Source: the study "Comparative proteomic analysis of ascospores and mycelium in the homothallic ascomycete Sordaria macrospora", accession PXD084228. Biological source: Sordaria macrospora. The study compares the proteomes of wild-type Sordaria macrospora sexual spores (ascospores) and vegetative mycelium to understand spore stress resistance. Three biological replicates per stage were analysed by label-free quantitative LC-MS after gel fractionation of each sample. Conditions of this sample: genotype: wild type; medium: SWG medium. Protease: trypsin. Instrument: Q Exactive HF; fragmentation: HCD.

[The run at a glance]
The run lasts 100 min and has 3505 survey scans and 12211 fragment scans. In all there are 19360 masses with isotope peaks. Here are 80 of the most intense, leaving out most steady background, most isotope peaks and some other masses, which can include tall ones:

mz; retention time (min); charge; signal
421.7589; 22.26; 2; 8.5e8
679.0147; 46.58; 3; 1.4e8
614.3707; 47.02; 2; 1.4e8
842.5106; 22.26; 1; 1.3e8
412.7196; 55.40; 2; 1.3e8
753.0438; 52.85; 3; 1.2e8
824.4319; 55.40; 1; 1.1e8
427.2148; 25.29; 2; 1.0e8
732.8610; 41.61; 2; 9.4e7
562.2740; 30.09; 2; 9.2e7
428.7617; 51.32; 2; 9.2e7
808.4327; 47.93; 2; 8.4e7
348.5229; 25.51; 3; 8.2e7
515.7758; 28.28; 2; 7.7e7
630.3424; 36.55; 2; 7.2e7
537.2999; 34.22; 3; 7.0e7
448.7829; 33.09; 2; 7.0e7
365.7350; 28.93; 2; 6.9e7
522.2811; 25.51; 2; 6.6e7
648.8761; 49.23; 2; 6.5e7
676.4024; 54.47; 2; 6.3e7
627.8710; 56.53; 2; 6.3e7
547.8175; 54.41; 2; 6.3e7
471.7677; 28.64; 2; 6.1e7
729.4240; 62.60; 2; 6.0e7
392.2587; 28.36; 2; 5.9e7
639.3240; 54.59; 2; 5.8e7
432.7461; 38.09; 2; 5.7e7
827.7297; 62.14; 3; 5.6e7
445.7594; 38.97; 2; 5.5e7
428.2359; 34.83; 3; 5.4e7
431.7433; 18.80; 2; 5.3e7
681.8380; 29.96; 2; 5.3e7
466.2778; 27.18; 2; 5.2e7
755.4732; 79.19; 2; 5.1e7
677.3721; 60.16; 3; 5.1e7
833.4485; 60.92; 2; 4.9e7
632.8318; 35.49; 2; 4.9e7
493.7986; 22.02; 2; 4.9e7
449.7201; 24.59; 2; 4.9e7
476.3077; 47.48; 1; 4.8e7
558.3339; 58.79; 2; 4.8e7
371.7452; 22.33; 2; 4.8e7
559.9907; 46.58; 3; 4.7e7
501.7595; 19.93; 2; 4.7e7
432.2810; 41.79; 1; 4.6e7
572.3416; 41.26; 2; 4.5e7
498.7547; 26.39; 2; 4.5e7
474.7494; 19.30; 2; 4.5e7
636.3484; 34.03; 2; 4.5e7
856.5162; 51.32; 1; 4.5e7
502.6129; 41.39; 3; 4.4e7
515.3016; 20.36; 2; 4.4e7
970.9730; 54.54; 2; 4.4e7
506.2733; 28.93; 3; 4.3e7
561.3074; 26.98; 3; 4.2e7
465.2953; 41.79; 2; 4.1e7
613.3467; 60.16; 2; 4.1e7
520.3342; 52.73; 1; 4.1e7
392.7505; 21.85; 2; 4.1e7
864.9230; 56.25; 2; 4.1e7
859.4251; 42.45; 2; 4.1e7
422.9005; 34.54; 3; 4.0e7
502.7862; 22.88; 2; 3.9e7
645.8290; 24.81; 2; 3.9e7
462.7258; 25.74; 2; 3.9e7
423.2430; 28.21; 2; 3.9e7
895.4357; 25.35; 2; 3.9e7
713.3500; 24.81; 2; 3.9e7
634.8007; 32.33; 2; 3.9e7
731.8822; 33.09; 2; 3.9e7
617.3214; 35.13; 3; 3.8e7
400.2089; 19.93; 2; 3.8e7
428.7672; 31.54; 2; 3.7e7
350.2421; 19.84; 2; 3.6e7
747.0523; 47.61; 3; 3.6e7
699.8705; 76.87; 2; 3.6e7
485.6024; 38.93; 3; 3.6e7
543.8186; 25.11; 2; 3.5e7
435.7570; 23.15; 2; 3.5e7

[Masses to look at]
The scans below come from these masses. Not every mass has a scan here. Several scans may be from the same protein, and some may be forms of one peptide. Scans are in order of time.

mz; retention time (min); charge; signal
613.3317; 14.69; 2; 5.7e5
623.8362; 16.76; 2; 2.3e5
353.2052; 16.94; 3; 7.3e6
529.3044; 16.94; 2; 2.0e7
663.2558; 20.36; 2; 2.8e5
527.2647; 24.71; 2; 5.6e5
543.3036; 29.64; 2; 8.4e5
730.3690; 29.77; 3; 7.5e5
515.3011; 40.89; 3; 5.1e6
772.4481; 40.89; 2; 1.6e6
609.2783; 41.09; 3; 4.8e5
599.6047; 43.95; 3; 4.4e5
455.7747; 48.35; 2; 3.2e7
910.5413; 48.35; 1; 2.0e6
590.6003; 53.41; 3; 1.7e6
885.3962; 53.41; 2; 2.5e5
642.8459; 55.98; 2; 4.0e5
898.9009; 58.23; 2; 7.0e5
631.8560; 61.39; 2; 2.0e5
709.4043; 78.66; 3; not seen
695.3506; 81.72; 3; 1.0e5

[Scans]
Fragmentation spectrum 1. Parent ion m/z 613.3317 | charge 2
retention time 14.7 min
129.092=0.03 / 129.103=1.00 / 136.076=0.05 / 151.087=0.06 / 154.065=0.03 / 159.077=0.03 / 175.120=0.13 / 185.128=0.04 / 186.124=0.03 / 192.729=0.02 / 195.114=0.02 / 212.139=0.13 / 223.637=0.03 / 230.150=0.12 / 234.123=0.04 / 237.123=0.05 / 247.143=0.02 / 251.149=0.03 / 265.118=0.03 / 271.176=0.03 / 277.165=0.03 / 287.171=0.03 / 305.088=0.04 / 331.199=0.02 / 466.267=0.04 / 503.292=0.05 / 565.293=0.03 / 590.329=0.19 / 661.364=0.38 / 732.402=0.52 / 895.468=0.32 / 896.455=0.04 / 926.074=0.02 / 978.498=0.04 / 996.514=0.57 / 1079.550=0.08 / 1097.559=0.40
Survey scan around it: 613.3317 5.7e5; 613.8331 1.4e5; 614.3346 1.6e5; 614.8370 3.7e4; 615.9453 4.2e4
Matches:
1) KTTYAASSQIR - 99%
Source protein: Small ribosomal subunit protein eS1 (RPS1, A0A8S8ZXF1)
Fragment matches:
136.076: imm Y
159.077: internal AS
175.120: y1
212.139: b2-H2O
230.150: b2
237.123: internal TY-CO
265.118: internal TY
271.176: y2-NH3
331.199: b3
503.292: y4
565.293: b5
590.329: y5
661.364: y6
732.402: y7
895.468: y8
978.498: y9-H2O
996.514: y9
1079.550: y10-H2O
1097.559: y10

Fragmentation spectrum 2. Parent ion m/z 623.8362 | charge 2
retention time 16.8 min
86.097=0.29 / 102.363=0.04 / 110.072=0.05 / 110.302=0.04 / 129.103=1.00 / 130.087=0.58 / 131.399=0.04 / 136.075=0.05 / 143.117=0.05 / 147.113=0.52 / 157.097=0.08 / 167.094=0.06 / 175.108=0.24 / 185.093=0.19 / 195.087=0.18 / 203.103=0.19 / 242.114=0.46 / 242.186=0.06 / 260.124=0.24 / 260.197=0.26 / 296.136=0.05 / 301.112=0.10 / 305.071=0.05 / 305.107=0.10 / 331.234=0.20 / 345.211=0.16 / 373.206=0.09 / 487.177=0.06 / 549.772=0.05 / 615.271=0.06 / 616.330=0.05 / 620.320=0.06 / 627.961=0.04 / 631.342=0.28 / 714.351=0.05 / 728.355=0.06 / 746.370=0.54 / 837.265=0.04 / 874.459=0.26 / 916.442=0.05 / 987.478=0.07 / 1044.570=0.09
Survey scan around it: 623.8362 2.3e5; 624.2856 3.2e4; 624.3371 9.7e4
Matches:
1) TTGLKN[Deamidated]ANDALK - 99%
Source protein: Small ribosomal subunit protein eS1 (RPS1, A0A8S8ZXF1)
Fragment matches:
86.097: imm L/I
129.103: y1-H2O
130.087: y1-NH3
147.113: y1
175.108: a2
185.093: b2-H2O
203.103: b2
242.114: b3-H2O
242.186: y2-H2O
260.124: b3
260.197: y2
301.112: internal N[Deamidated]AN
331.234: y3
345.211: a4
373.206: b4
616.330: b6
631.342: y6
728.355: y7-H2O
746.370: y7
874.459: y8
916.442: b9
987.478: b10
1044.570: y10

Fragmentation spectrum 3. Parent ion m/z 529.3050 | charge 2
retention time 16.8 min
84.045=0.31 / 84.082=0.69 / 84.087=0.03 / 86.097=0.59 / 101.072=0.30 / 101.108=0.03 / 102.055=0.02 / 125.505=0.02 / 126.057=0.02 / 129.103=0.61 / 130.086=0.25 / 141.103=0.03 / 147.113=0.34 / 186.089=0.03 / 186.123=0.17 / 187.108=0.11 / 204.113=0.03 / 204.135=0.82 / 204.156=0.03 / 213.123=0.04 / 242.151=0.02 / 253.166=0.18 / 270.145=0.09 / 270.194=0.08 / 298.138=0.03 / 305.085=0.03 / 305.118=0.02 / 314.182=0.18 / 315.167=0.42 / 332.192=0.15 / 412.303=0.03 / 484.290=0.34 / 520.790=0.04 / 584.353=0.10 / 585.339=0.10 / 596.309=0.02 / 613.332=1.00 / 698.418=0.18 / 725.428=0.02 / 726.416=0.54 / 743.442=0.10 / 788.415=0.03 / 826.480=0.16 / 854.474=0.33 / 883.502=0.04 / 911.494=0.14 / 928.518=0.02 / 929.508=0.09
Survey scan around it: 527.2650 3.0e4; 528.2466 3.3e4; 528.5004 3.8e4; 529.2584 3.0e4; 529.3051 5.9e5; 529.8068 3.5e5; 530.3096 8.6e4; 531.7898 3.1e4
Matches:
1) LRVDEIQGK - 99%
Source protein: Small ribosomal subunit protein eS1 (RPS1, A0A8S8ZXF1)
Fragment matches:
84.045: imm E-H2O
84.082: imm K-NH3
86.097: imm L/I
101.072: imm Q
101.108: imm K
102.055: imm E
129.103: y1-H2O
130.086: y1-NH3
147.113: y1
186.089: internal QG
186.123: y2-H2O
187.108: y2-NH3
204.135: y2
242.151: internal IQ
253.166: b2-NH3
270.194: b2
314.182: y3-H2O
315.167: y3-NH3
332.192: y3
484.290: b4
520.790: p-NH3^2
585.339: a5
596.309: b5-NH3
613.332: b5
698.418: a6
726.416: b6
788.415: y7
826.480: a7
854.474: b7
883.502: a8
911.494: b8

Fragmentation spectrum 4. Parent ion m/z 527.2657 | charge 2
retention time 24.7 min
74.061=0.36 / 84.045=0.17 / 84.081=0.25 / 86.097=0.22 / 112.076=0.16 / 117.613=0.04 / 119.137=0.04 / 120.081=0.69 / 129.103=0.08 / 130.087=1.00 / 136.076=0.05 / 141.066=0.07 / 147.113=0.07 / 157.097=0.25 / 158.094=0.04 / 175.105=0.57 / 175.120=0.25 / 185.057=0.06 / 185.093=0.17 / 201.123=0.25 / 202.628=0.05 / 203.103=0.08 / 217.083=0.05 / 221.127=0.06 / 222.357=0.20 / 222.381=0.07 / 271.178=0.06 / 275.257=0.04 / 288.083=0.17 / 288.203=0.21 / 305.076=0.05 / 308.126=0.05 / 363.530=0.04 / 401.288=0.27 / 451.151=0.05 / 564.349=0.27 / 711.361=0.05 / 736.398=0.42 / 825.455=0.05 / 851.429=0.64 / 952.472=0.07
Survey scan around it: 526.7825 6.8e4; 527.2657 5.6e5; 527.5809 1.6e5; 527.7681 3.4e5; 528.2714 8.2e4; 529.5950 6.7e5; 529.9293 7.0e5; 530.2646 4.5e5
Matches:
1) TTDD[Carbamidomethyl]YLLR - 75%
2) something unlisted - 25%
Source protein: Small ribosomal subunit protein eS1 (RPS1, A0A8S8ZXF1), if the peptide is right
Fragment matches:
74.061: a1
86.097: imm L/I
136.076: imm Y
158.094: y1-NH3
175.105: a2
175.120: y1
185.093: b2-H2O
203.103: b2
217.083: internal TD
271.178: y2-NH3
288.083: internal DD[Carbamidomethyl]
288.203: y2
401.288: y3
564.349: y4
736.398: y5
851.429: y6
952.472: y7

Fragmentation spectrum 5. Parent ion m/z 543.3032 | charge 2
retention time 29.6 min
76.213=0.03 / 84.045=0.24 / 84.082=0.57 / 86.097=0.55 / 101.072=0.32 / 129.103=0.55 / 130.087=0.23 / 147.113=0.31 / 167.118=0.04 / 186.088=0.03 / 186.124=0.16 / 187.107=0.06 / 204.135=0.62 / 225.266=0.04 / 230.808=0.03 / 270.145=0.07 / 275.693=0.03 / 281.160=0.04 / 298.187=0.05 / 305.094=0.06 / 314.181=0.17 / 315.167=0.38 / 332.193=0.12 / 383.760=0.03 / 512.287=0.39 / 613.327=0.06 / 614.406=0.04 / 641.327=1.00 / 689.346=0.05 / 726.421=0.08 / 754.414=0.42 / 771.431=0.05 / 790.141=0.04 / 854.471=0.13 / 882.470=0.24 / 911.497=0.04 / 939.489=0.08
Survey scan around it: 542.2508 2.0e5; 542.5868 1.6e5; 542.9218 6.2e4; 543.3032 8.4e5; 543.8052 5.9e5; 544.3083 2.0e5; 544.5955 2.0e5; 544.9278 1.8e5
Compared with scan 3, the neutral mass is about 28.00 Da heavier. The peaks in common include scan 3's y1, y2 and y3. Shifted by that mass: scan 3's b2 to 298.187, b4 to 512.287, b5 to 641.327, b6 to 754.414, b7 to 882.470.
Matches:
1) [Formyl]-LRVDEIQGK - 90%
Source protein: Small ribosomal subunit protein eS1 (RPS1, A0A8S8ZXF1)
Fragment matches:
84.045: imm E-H2O
84.082: imm K-NH3
86.097: imm L/I
101.072: imm Q
129.103: y1-H2O
130.087: y1-NH3
147.113: y1
186.088: internal QG
186.124: y2-H2O
187.107: y2-NH3
204.135: y2
281.160: b2-NH3
298.187: b2
314.181: y3-H2O
315.167: y3-NH3
332.193: y3
512.287: b4
613.327: a5
641.327: b5
689.346: y6
726.421: a6
754.414: b6
854.471: a7
882.470: b7
911.497: a8
939.489: b8

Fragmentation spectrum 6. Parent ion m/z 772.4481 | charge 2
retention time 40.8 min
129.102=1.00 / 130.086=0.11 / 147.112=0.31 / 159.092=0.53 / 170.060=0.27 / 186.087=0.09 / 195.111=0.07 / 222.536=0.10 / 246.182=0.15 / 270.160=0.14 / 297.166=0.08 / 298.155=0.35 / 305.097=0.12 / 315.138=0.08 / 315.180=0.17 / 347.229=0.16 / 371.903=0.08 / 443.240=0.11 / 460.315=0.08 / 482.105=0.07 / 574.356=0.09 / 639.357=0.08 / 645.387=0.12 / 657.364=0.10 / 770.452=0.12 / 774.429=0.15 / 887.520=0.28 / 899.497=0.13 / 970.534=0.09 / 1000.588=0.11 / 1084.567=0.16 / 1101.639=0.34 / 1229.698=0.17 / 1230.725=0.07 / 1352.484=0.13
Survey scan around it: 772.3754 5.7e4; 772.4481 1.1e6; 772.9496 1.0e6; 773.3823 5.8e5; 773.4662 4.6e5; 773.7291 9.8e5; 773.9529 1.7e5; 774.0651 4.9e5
Matches:
1) KWQTLIEANITVK - 99%
Source protein: Small ribosomal subunit protein eS1 (RPS1, A0A8S8ZXF1)
Fragment matches:
129.102: y1-H2O
130.086: y1-NH3
147.112: y1
159.092: imm W
186.087: internal AN
246.182: y2
297.166: b2-H2O
298.155: b2-NH3
315.180: b2
347.229: y3
443.240: b3
460.315: y4
574.356: y5
639.357: b5-H2O
645.387: y6
657.364: b5
770.452: b6
774.429: y7
887.520: y8
899.497: b7
970.534: b8
1000.588: y9
1084.567: b9
1101.639: y10
1229.698: y11

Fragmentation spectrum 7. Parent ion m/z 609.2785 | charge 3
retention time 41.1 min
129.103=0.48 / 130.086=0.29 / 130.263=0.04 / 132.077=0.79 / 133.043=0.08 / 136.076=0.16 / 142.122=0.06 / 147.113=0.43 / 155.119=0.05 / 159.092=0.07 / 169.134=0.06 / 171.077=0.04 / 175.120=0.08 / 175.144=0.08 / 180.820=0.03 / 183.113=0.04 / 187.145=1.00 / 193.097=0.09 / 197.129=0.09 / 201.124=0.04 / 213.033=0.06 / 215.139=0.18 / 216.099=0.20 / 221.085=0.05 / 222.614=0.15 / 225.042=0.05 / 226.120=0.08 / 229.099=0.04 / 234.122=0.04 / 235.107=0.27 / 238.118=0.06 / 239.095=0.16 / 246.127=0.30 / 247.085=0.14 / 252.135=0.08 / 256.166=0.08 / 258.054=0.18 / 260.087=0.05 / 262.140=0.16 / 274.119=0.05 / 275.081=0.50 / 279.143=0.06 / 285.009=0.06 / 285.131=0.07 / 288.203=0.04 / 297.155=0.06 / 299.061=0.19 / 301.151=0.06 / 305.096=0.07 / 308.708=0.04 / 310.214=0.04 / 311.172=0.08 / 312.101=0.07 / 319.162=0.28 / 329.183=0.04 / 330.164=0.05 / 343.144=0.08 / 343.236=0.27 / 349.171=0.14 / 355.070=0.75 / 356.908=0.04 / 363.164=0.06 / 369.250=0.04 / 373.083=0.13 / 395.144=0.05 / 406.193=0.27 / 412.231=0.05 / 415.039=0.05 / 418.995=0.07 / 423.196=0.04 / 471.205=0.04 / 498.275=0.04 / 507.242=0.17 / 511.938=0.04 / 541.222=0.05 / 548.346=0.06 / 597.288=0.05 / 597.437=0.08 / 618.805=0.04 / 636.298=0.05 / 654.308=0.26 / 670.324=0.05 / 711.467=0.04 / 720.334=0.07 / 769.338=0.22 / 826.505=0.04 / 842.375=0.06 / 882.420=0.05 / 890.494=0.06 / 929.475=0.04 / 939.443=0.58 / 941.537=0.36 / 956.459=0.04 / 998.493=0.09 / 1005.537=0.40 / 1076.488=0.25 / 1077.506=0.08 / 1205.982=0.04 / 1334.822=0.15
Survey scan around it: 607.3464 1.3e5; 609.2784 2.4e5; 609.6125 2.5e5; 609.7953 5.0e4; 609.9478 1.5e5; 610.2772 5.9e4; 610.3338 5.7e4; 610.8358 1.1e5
Matches:
1) NC[Carbamidomethyl]LTNFHGLDFTSD[Carbamidomethyl]K - 75%
2) something unlisted - 25%
Source protein: Small ribosomal subunit protein eS1 (RPS1, A0A8S8ZXF1), if the peptide is right
Fragment matches:
129.103: y1-H2O
130.086: y1-NH3
133.043: imm C(cam)
147.113: y1
247.085: a2
258.054: b2-NH3
275.081: b2
301.151: y2-H2O
311.172: internal LTN-H2O
319.162: y2
329.183: internal LTN
363.164: internal TNF
406.193: y3
423.196: internal HGLD
471.205: b4-H2O
507.242: y4
636.298: y5-H2O
654.308: y5
769.338: y6
882.420: y7
939.443: y8

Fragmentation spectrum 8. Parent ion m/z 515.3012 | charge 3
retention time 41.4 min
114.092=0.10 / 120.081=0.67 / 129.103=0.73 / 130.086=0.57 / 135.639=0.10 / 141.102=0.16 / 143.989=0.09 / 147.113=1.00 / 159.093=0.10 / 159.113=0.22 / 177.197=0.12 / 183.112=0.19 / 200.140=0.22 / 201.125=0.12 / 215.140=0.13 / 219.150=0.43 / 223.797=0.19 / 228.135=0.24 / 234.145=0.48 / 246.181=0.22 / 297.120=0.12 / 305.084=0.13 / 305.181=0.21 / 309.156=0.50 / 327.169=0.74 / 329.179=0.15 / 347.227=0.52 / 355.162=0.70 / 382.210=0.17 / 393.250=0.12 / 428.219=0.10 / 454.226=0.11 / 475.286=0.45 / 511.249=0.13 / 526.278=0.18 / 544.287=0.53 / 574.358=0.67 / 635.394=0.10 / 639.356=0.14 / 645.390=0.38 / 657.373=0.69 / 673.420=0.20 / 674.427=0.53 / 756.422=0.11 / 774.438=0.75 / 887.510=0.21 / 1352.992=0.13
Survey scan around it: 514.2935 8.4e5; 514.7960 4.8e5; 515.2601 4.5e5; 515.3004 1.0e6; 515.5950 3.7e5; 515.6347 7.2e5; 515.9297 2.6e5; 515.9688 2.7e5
Same neutral mass as scan 6, at another charge. The peaks in common include scan 6's b5, y1, y2, y3, y5, y6, y7 and y8.
Matches:
1) KWQTLIEANITVK - 99%
Source protein: Small ribosomal subunit protein eS1 (RPS1, A0A8S8ZXF1)
Fragment matches:
129.103: y1-H2O
130.086: y1-NH3
147.113: y1
159.093: imm W
183.112: internal TV-H2O
200.140: internal NI-CO
201.125: internal TV
215.140: internal TL
228.135: internal NI
246.181: y2
329.179: internal NIT
347.227: y3
526.278: b4-H2O
544.287: b4
574.358: y5
639.356: b5-H2O
645.390: y6
657.373: b5
756.422: y7-H2O
774.438: y7
887.510: y8

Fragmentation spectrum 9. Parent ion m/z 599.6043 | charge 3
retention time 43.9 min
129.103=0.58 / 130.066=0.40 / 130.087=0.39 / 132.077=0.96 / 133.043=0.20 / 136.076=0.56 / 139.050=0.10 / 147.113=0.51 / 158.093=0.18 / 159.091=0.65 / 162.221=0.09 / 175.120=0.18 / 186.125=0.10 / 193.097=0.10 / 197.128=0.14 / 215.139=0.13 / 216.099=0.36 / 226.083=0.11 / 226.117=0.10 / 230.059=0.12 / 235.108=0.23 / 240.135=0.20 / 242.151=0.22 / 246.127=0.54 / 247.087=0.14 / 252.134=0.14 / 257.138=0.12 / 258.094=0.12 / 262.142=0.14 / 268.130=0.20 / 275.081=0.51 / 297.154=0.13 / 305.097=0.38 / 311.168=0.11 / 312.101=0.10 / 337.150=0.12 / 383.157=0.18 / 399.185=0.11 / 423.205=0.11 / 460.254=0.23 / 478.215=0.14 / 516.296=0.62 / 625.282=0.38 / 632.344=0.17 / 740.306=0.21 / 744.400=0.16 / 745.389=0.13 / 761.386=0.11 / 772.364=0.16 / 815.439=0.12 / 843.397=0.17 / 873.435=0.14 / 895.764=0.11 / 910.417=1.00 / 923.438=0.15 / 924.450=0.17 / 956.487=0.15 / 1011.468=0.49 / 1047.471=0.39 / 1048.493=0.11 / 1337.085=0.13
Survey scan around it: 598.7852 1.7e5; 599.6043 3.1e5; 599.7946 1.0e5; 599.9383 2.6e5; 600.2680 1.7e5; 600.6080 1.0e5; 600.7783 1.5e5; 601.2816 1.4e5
Matches:
1) NC[Carbamidomethyl]LTNFHGLDFTS[Formyl]DK - 70%
2) NC[Carbamidomethyl]LTNFHGLDFT[Formyl]SDK - 20%
Same sequence; the site is what is uncertain.
Source protein: Small ribosomal subunit protein eS1 (RPS1, A0A8S8ZXF1)
Fragment matches under the best match:
129.103: y1-H2O
130.087: y1-NH3
133.043: imm C(cam)
147.113: y1
247.087: a2
262.142: y2
275.081: b2
478.215: y4
625.282: y5
740.306: y6
910.417: y8
1047.471: y9

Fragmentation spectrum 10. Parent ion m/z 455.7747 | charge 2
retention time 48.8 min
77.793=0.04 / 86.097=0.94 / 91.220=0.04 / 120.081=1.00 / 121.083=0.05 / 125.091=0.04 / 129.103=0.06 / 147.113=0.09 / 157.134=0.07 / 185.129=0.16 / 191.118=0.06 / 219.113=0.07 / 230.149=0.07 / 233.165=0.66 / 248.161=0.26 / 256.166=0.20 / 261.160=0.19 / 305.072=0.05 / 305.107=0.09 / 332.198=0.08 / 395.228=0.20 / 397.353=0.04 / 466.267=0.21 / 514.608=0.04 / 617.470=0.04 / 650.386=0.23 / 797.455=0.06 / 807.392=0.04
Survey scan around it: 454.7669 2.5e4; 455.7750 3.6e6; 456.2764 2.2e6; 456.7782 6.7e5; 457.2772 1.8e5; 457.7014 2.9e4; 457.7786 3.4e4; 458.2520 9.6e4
Matches:
1) LFAIAFTK - 99%
Source protein: Small ribosomal subunit protein eS1 (RPS1, A0A8S8ZXF1)
Fragment matches:
86.097: imm L/I
120.081: imm F
121.083: imm F 13C
129.103: y1-H2O
147.113: y1
157.134: internal AI-CO
185.129: internal AI
191.118: internal FA-CO
219.113: internal FA
230.149: y2-H2O
233.165: a2
248.161: y2
256.166: internal AIA
261.160: b2
332.198: b3
395.228: y3
466.267: y4
650.386: y6
797.455: y7

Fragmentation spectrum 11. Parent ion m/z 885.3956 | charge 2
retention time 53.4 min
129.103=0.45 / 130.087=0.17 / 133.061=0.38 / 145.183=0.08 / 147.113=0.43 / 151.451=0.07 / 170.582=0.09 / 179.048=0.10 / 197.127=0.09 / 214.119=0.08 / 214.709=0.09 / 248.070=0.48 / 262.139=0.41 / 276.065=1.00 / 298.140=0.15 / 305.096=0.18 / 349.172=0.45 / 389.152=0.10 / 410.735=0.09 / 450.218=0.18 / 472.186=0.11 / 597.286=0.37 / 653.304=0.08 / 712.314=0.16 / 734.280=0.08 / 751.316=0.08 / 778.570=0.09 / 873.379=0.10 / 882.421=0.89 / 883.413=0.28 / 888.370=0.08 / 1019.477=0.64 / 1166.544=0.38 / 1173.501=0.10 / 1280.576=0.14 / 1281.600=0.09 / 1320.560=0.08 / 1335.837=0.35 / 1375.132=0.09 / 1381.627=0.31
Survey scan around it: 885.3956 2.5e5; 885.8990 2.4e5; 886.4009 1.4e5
Matches:
1) N[Deamidated]C[Carbamidomethyl]LTNFHGLDFTSDK - 99%
Source protein: Small ribosomal subunit protein eS1 (RPS1, A0A8S8ZXF1)
Fragment matches:
129.103: y1-H2O
130.087: y1-NH3
147.113: y1
248.070: a2
262.139: y2
276.065: b2
349.172: y3
389.152: b3
450.218: y4
472.186: b4-H2O
597.286: y5
712.314: y6
734.280: b6-NH3
751.316: b6
882.421: y8
888.370: b7
1019.477: y9
1166.544: y10
1173.501: b10
1280.576: y11
1320.560: b11
1381.627: y12

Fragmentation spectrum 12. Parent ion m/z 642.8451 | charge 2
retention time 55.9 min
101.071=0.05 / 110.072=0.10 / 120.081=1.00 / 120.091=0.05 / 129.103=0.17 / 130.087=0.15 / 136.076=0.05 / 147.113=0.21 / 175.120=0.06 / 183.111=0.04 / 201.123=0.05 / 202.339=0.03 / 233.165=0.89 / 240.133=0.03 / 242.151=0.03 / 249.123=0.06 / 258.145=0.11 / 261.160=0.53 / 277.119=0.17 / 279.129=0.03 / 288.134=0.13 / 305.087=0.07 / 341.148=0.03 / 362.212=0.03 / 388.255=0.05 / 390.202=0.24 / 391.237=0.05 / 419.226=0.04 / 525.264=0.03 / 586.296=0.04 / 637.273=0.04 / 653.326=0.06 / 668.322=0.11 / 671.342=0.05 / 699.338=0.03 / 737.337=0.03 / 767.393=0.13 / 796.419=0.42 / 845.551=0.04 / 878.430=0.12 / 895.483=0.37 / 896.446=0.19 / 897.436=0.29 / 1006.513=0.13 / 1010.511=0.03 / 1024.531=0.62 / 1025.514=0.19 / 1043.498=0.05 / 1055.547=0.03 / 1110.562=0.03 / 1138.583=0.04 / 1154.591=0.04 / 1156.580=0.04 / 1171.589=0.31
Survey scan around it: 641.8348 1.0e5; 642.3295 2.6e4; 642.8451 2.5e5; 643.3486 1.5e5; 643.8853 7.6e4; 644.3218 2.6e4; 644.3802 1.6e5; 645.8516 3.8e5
Matches:
1) IFEVSLADLQK with a sodium ion in place of a proton (+21.982 Da) (unlocalised) - 90%
Source protein: Small ribosomal subunit protein eS1 (RPS1, A0A8S8ZXF1)
Fragment matches:
101.071: imm Q
120.081: imm F
129.103: y1-H2O
130.087: y1-NH3
147.113: y1
183.111: internal SL-H2O
201.123: internal SL
233.165: a2
242.151: internal LQ
249.123: internal FE-CO
258.145: y2-NH3
261.160: b2
277.119: internal FE
362.212: a3
388.255: y3
390.202: b3
525.264: y4
586.296: y10^2
796.419: y7
895.483: y8
897.436: b8
1006.513: y9-H2O
1010.511: b9
1024.531: y9
1138.583: b10
1154.591: y10-NH3
1171.589: y10

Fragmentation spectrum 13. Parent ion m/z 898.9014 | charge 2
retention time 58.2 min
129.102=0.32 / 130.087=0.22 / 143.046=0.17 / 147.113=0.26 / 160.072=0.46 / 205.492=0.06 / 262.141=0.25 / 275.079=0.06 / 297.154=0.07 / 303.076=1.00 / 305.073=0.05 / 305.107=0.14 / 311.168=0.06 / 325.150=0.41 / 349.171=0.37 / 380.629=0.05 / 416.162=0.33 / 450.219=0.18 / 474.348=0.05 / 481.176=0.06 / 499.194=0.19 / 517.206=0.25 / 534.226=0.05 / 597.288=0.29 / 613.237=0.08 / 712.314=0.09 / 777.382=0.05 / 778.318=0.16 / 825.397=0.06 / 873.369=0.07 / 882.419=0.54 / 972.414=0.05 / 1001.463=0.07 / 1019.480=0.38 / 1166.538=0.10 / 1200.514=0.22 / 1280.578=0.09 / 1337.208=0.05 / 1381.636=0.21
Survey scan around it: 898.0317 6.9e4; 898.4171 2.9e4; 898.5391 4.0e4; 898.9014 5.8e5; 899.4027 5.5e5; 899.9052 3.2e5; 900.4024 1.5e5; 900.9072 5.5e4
Compared with scan 11, the neutral mass is about 27.01 Da heavier. Shared peaks include scan 11's y4, y5, y6, y8, y9, y10, y11 and y12. Shifted by that mass: scan 11's b2 to 303.076, b3 to 416.162, b6 to 778.318, b10 to 1200.514.
Matches:
1) [Formyl]-NC[Carbamidomethyl]LTNFHGLDFTSDK - 90%
Source protein: Small ribosomal subunit protein eS1 (RPS1, A0A8S8ZXF1)
Fragment matches:
129.102: y1-H2O
130.087: y1-NH3
143.046: b1
147.113: y1
262.141: y2
275.079: a2
303.076: b2
349.171: y3
416.162: b3
450.219: y4
499.194: b4-H2O
517.206: b4
597.288: y5
613.237: b5-H2O
712.314: y6
778.318: b6
825.397: y7
882.419: y8
1001.463: y9-H2O
1019.480: y9
1166.538: y10
1200.514: b10
1280.578: y11
1381.636: y12

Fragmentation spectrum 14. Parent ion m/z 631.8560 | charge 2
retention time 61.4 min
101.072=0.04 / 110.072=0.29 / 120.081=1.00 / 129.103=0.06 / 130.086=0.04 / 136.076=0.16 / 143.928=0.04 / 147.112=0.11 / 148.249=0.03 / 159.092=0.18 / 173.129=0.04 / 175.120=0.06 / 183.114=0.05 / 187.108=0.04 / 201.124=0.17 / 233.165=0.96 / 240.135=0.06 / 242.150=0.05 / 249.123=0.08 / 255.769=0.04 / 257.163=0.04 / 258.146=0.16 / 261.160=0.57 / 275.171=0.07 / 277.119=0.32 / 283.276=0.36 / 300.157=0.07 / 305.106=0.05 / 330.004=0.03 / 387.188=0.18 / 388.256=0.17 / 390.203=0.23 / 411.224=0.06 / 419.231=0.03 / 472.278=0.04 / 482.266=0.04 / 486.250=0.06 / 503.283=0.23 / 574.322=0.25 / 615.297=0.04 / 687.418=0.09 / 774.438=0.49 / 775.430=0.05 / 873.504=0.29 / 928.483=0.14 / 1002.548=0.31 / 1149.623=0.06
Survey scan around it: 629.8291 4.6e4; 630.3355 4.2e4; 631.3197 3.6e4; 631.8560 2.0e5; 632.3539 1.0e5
Against scan 12, this peptide measures about 21.98 Da lighter. Shared peaks include scan 12's b2, b3, y1 and y3. Shifted by that mass: scan 12's y4 to 503.283, y7 to 774.438, y8 to 873.504, y9 to 1002.548, y10 to 1149.623.
Matches:
1) IFEVSLADLQK - 99%
Source protein: Small ribosomal subunit protein eS1 (RPS1, A0A8S8ZXF1)
Fragment matches:
101.072: imm Q
120.081: imm F
129.103: y1-H2O
130.086: y1-NH3
147.112: y1
173.129: internal SL-CO
183.114: internal SL-H2O
187.108: internal VS
201.124: internal SL
233.165: a2
242.150: internal LQ
249.123: internal FE-CO
257.163: y2-H2O
258.146: y2-NH3
261.160: b2
275.171: y2
277.119: internal FE
300.157: internal LAD
387.188: internal SLAD
388.256: y3
390.203: b3
503.283: y4
574.322: y5
774.438: y7
873.504: y8
1002.548: y9
1149.623: y10

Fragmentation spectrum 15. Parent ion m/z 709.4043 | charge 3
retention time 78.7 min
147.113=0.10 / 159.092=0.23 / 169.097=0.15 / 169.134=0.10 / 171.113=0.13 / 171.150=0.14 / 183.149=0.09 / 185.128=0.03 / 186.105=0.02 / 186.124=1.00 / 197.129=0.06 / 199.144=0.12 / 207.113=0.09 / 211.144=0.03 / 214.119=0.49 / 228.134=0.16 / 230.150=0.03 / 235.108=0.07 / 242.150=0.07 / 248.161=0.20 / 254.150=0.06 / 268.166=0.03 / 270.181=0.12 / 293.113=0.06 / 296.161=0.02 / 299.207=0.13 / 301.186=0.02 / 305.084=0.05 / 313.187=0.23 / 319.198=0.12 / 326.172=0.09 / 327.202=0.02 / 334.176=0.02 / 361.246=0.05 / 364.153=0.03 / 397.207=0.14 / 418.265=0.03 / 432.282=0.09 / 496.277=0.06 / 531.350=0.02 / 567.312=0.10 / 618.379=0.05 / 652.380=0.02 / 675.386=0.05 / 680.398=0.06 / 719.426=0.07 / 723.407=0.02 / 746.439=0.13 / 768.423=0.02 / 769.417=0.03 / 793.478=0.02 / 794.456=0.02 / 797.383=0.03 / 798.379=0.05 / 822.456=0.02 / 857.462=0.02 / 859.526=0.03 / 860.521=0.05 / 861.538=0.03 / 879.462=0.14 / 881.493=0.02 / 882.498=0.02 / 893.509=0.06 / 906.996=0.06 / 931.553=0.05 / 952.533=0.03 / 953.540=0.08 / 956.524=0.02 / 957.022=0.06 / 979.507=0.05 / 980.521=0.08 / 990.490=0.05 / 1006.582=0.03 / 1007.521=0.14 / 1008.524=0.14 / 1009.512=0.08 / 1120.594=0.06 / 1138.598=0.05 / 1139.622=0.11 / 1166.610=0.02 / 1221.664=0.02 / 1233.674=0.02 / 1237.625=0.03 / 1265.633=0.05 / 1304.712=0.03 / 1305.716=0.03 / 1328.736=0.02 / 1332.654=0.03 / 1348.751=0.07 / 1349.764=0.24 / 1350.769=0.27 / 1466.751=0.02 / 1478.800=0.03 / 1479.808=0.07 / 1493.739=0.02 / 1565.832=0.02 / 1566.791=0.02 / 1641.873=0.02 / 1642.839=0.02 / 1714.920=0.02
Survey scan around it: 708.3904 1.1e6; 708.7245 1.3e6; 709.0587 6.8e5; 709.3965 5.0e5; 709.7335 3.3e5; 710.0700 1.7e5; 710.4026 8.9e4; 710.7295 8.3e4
Matches:
1) LGGVPVEAVALLQC[Carbamidomethyl]TSVALTK - 99%
Source protein: Exosome complex component RRP45 (SMACR_06484, A0A8S8ZQI9)
Fragment matches:
147.113: y1
171.113: b2
228.134: b3
230.150: y2-H2O
248.161: y2
299.207: a4
301.186: y6-NH3^2
327.202: b4
361.246: y3
432.282: y4
531.350: y5
618.379: y6
719.426: y7
723.407: b8
879.462: y8
893.509: b10
990.490: y9-NH3
1006.582: b11
1007.521: y9
1008.524: y9 13C
1120.594: y10
1233.674: y11
1304.712: y12
1305.716: y12 13C

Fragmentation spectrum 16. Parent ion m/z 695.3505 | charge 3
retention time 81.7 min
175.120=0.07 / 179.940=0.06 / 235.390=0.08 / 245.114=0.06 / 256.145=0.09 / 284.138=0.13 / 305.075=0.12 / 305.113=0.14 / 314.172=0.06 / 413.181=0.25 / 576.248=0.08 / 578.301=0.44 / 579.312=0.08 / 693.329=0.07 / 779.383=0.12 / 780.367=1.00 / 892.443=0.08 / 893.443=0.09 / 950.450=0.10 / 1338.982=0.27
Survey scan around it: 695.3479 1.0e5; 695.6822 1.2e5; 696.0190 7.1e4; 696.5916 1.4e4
Matches:
1) AGIPWEYFNLISN[Deamidated]GFQAR - 90%
Source protein: Phosphoribosylglycinamide formyltransferase (SMACR_01524, A0A8S8ZE10)
Fragment matches:
175.120: y1
256.145: internal PW-CO
284.138: internal PW
413.181: internal PWE
576.248: internal PWEY
578.301: y5
693.329: y6
780.367: y7
893.443: y8

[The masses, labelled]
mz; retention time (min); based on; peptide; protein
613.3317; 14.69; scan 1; KTTYAASSQIR; RPS1
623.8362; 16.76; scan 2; TTGLKN[Deamidated]ANDALK; RPS1
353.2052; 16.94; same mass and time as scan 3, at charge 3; LRVDEIQGK; RPS1
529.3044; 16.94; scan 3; LRVDEIQGK; RPS1
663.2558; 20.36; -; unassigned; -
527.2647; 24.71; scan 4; TTDD[Carbamidomethyl]YLLR (uncertain); RPS1, if the peptide is right
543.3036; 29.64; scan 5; [Formyl]-LRVDEIQGK; RPS1
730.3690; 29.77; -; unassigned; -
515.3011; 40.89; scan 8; KWQTLIEANITVK; RPS1
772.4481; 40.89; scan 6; KWQTLIEANITVK; RPS1
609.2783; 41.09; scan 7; NC[Carbamidomethyl]LTNFHGLDFTSD[Carbamidomethyl]K (uncertain); RPS1, if the peptide is right
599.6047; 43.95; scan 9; NC[Carbamidomethyl]LTNFHGLDFTS[Formyl]DK (site uncertain); RPS1
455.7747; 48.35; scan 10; LFAIAFTK; RPS1
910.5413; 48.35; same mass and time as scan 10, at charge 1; LFAIAFTK; RPS1
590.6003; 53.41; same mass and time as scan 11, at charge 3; N[Deamidated]C[Carbamidomethyl]LTNFHGLDFTSDK; RPS1
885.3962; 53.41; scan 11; N[Deamidated]C[Carbamidomethyl]LTNFHGLDFTSDK; RPS1
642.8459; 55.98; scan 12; IFEVSLADLQK plus a sodium ion in place of a proton (+21.982 Da), site not determined; RPS1
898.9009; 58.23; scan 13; [Formyl]-NC[Carbamidomethyl]LTNFHGLDFTSDK; RPS1
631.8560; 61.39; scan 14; IFEVSLADLQK; RPS1
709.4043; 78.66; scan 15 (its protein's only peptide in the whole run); LGGVPVEAVALLQC[Carbamidomethyl]TSVALTK; Exosome complex component RRP45 (A0A8S8ZQI9) (rests on one peptide)
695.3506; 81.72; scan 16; AGIPWEYFNLISN[Deamidated]GFQAR; Phosphoribosylglycinamide formyltransferase (A0A8S8ZE10)

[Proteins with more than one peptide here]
- Scans 1, 2, 3, 5, 6, 8, 9, 10, 11, 12, 13 and 14: 7 peptides of Small ribosomal subunit protein eS1 (RPS1, A0A8S8ZXF1). These scans cover residues 51-62, 65-75, 86-109, 116-128, 137-144 and 152-162 of its 256 residues. Scans 4 and 7 may belong here too.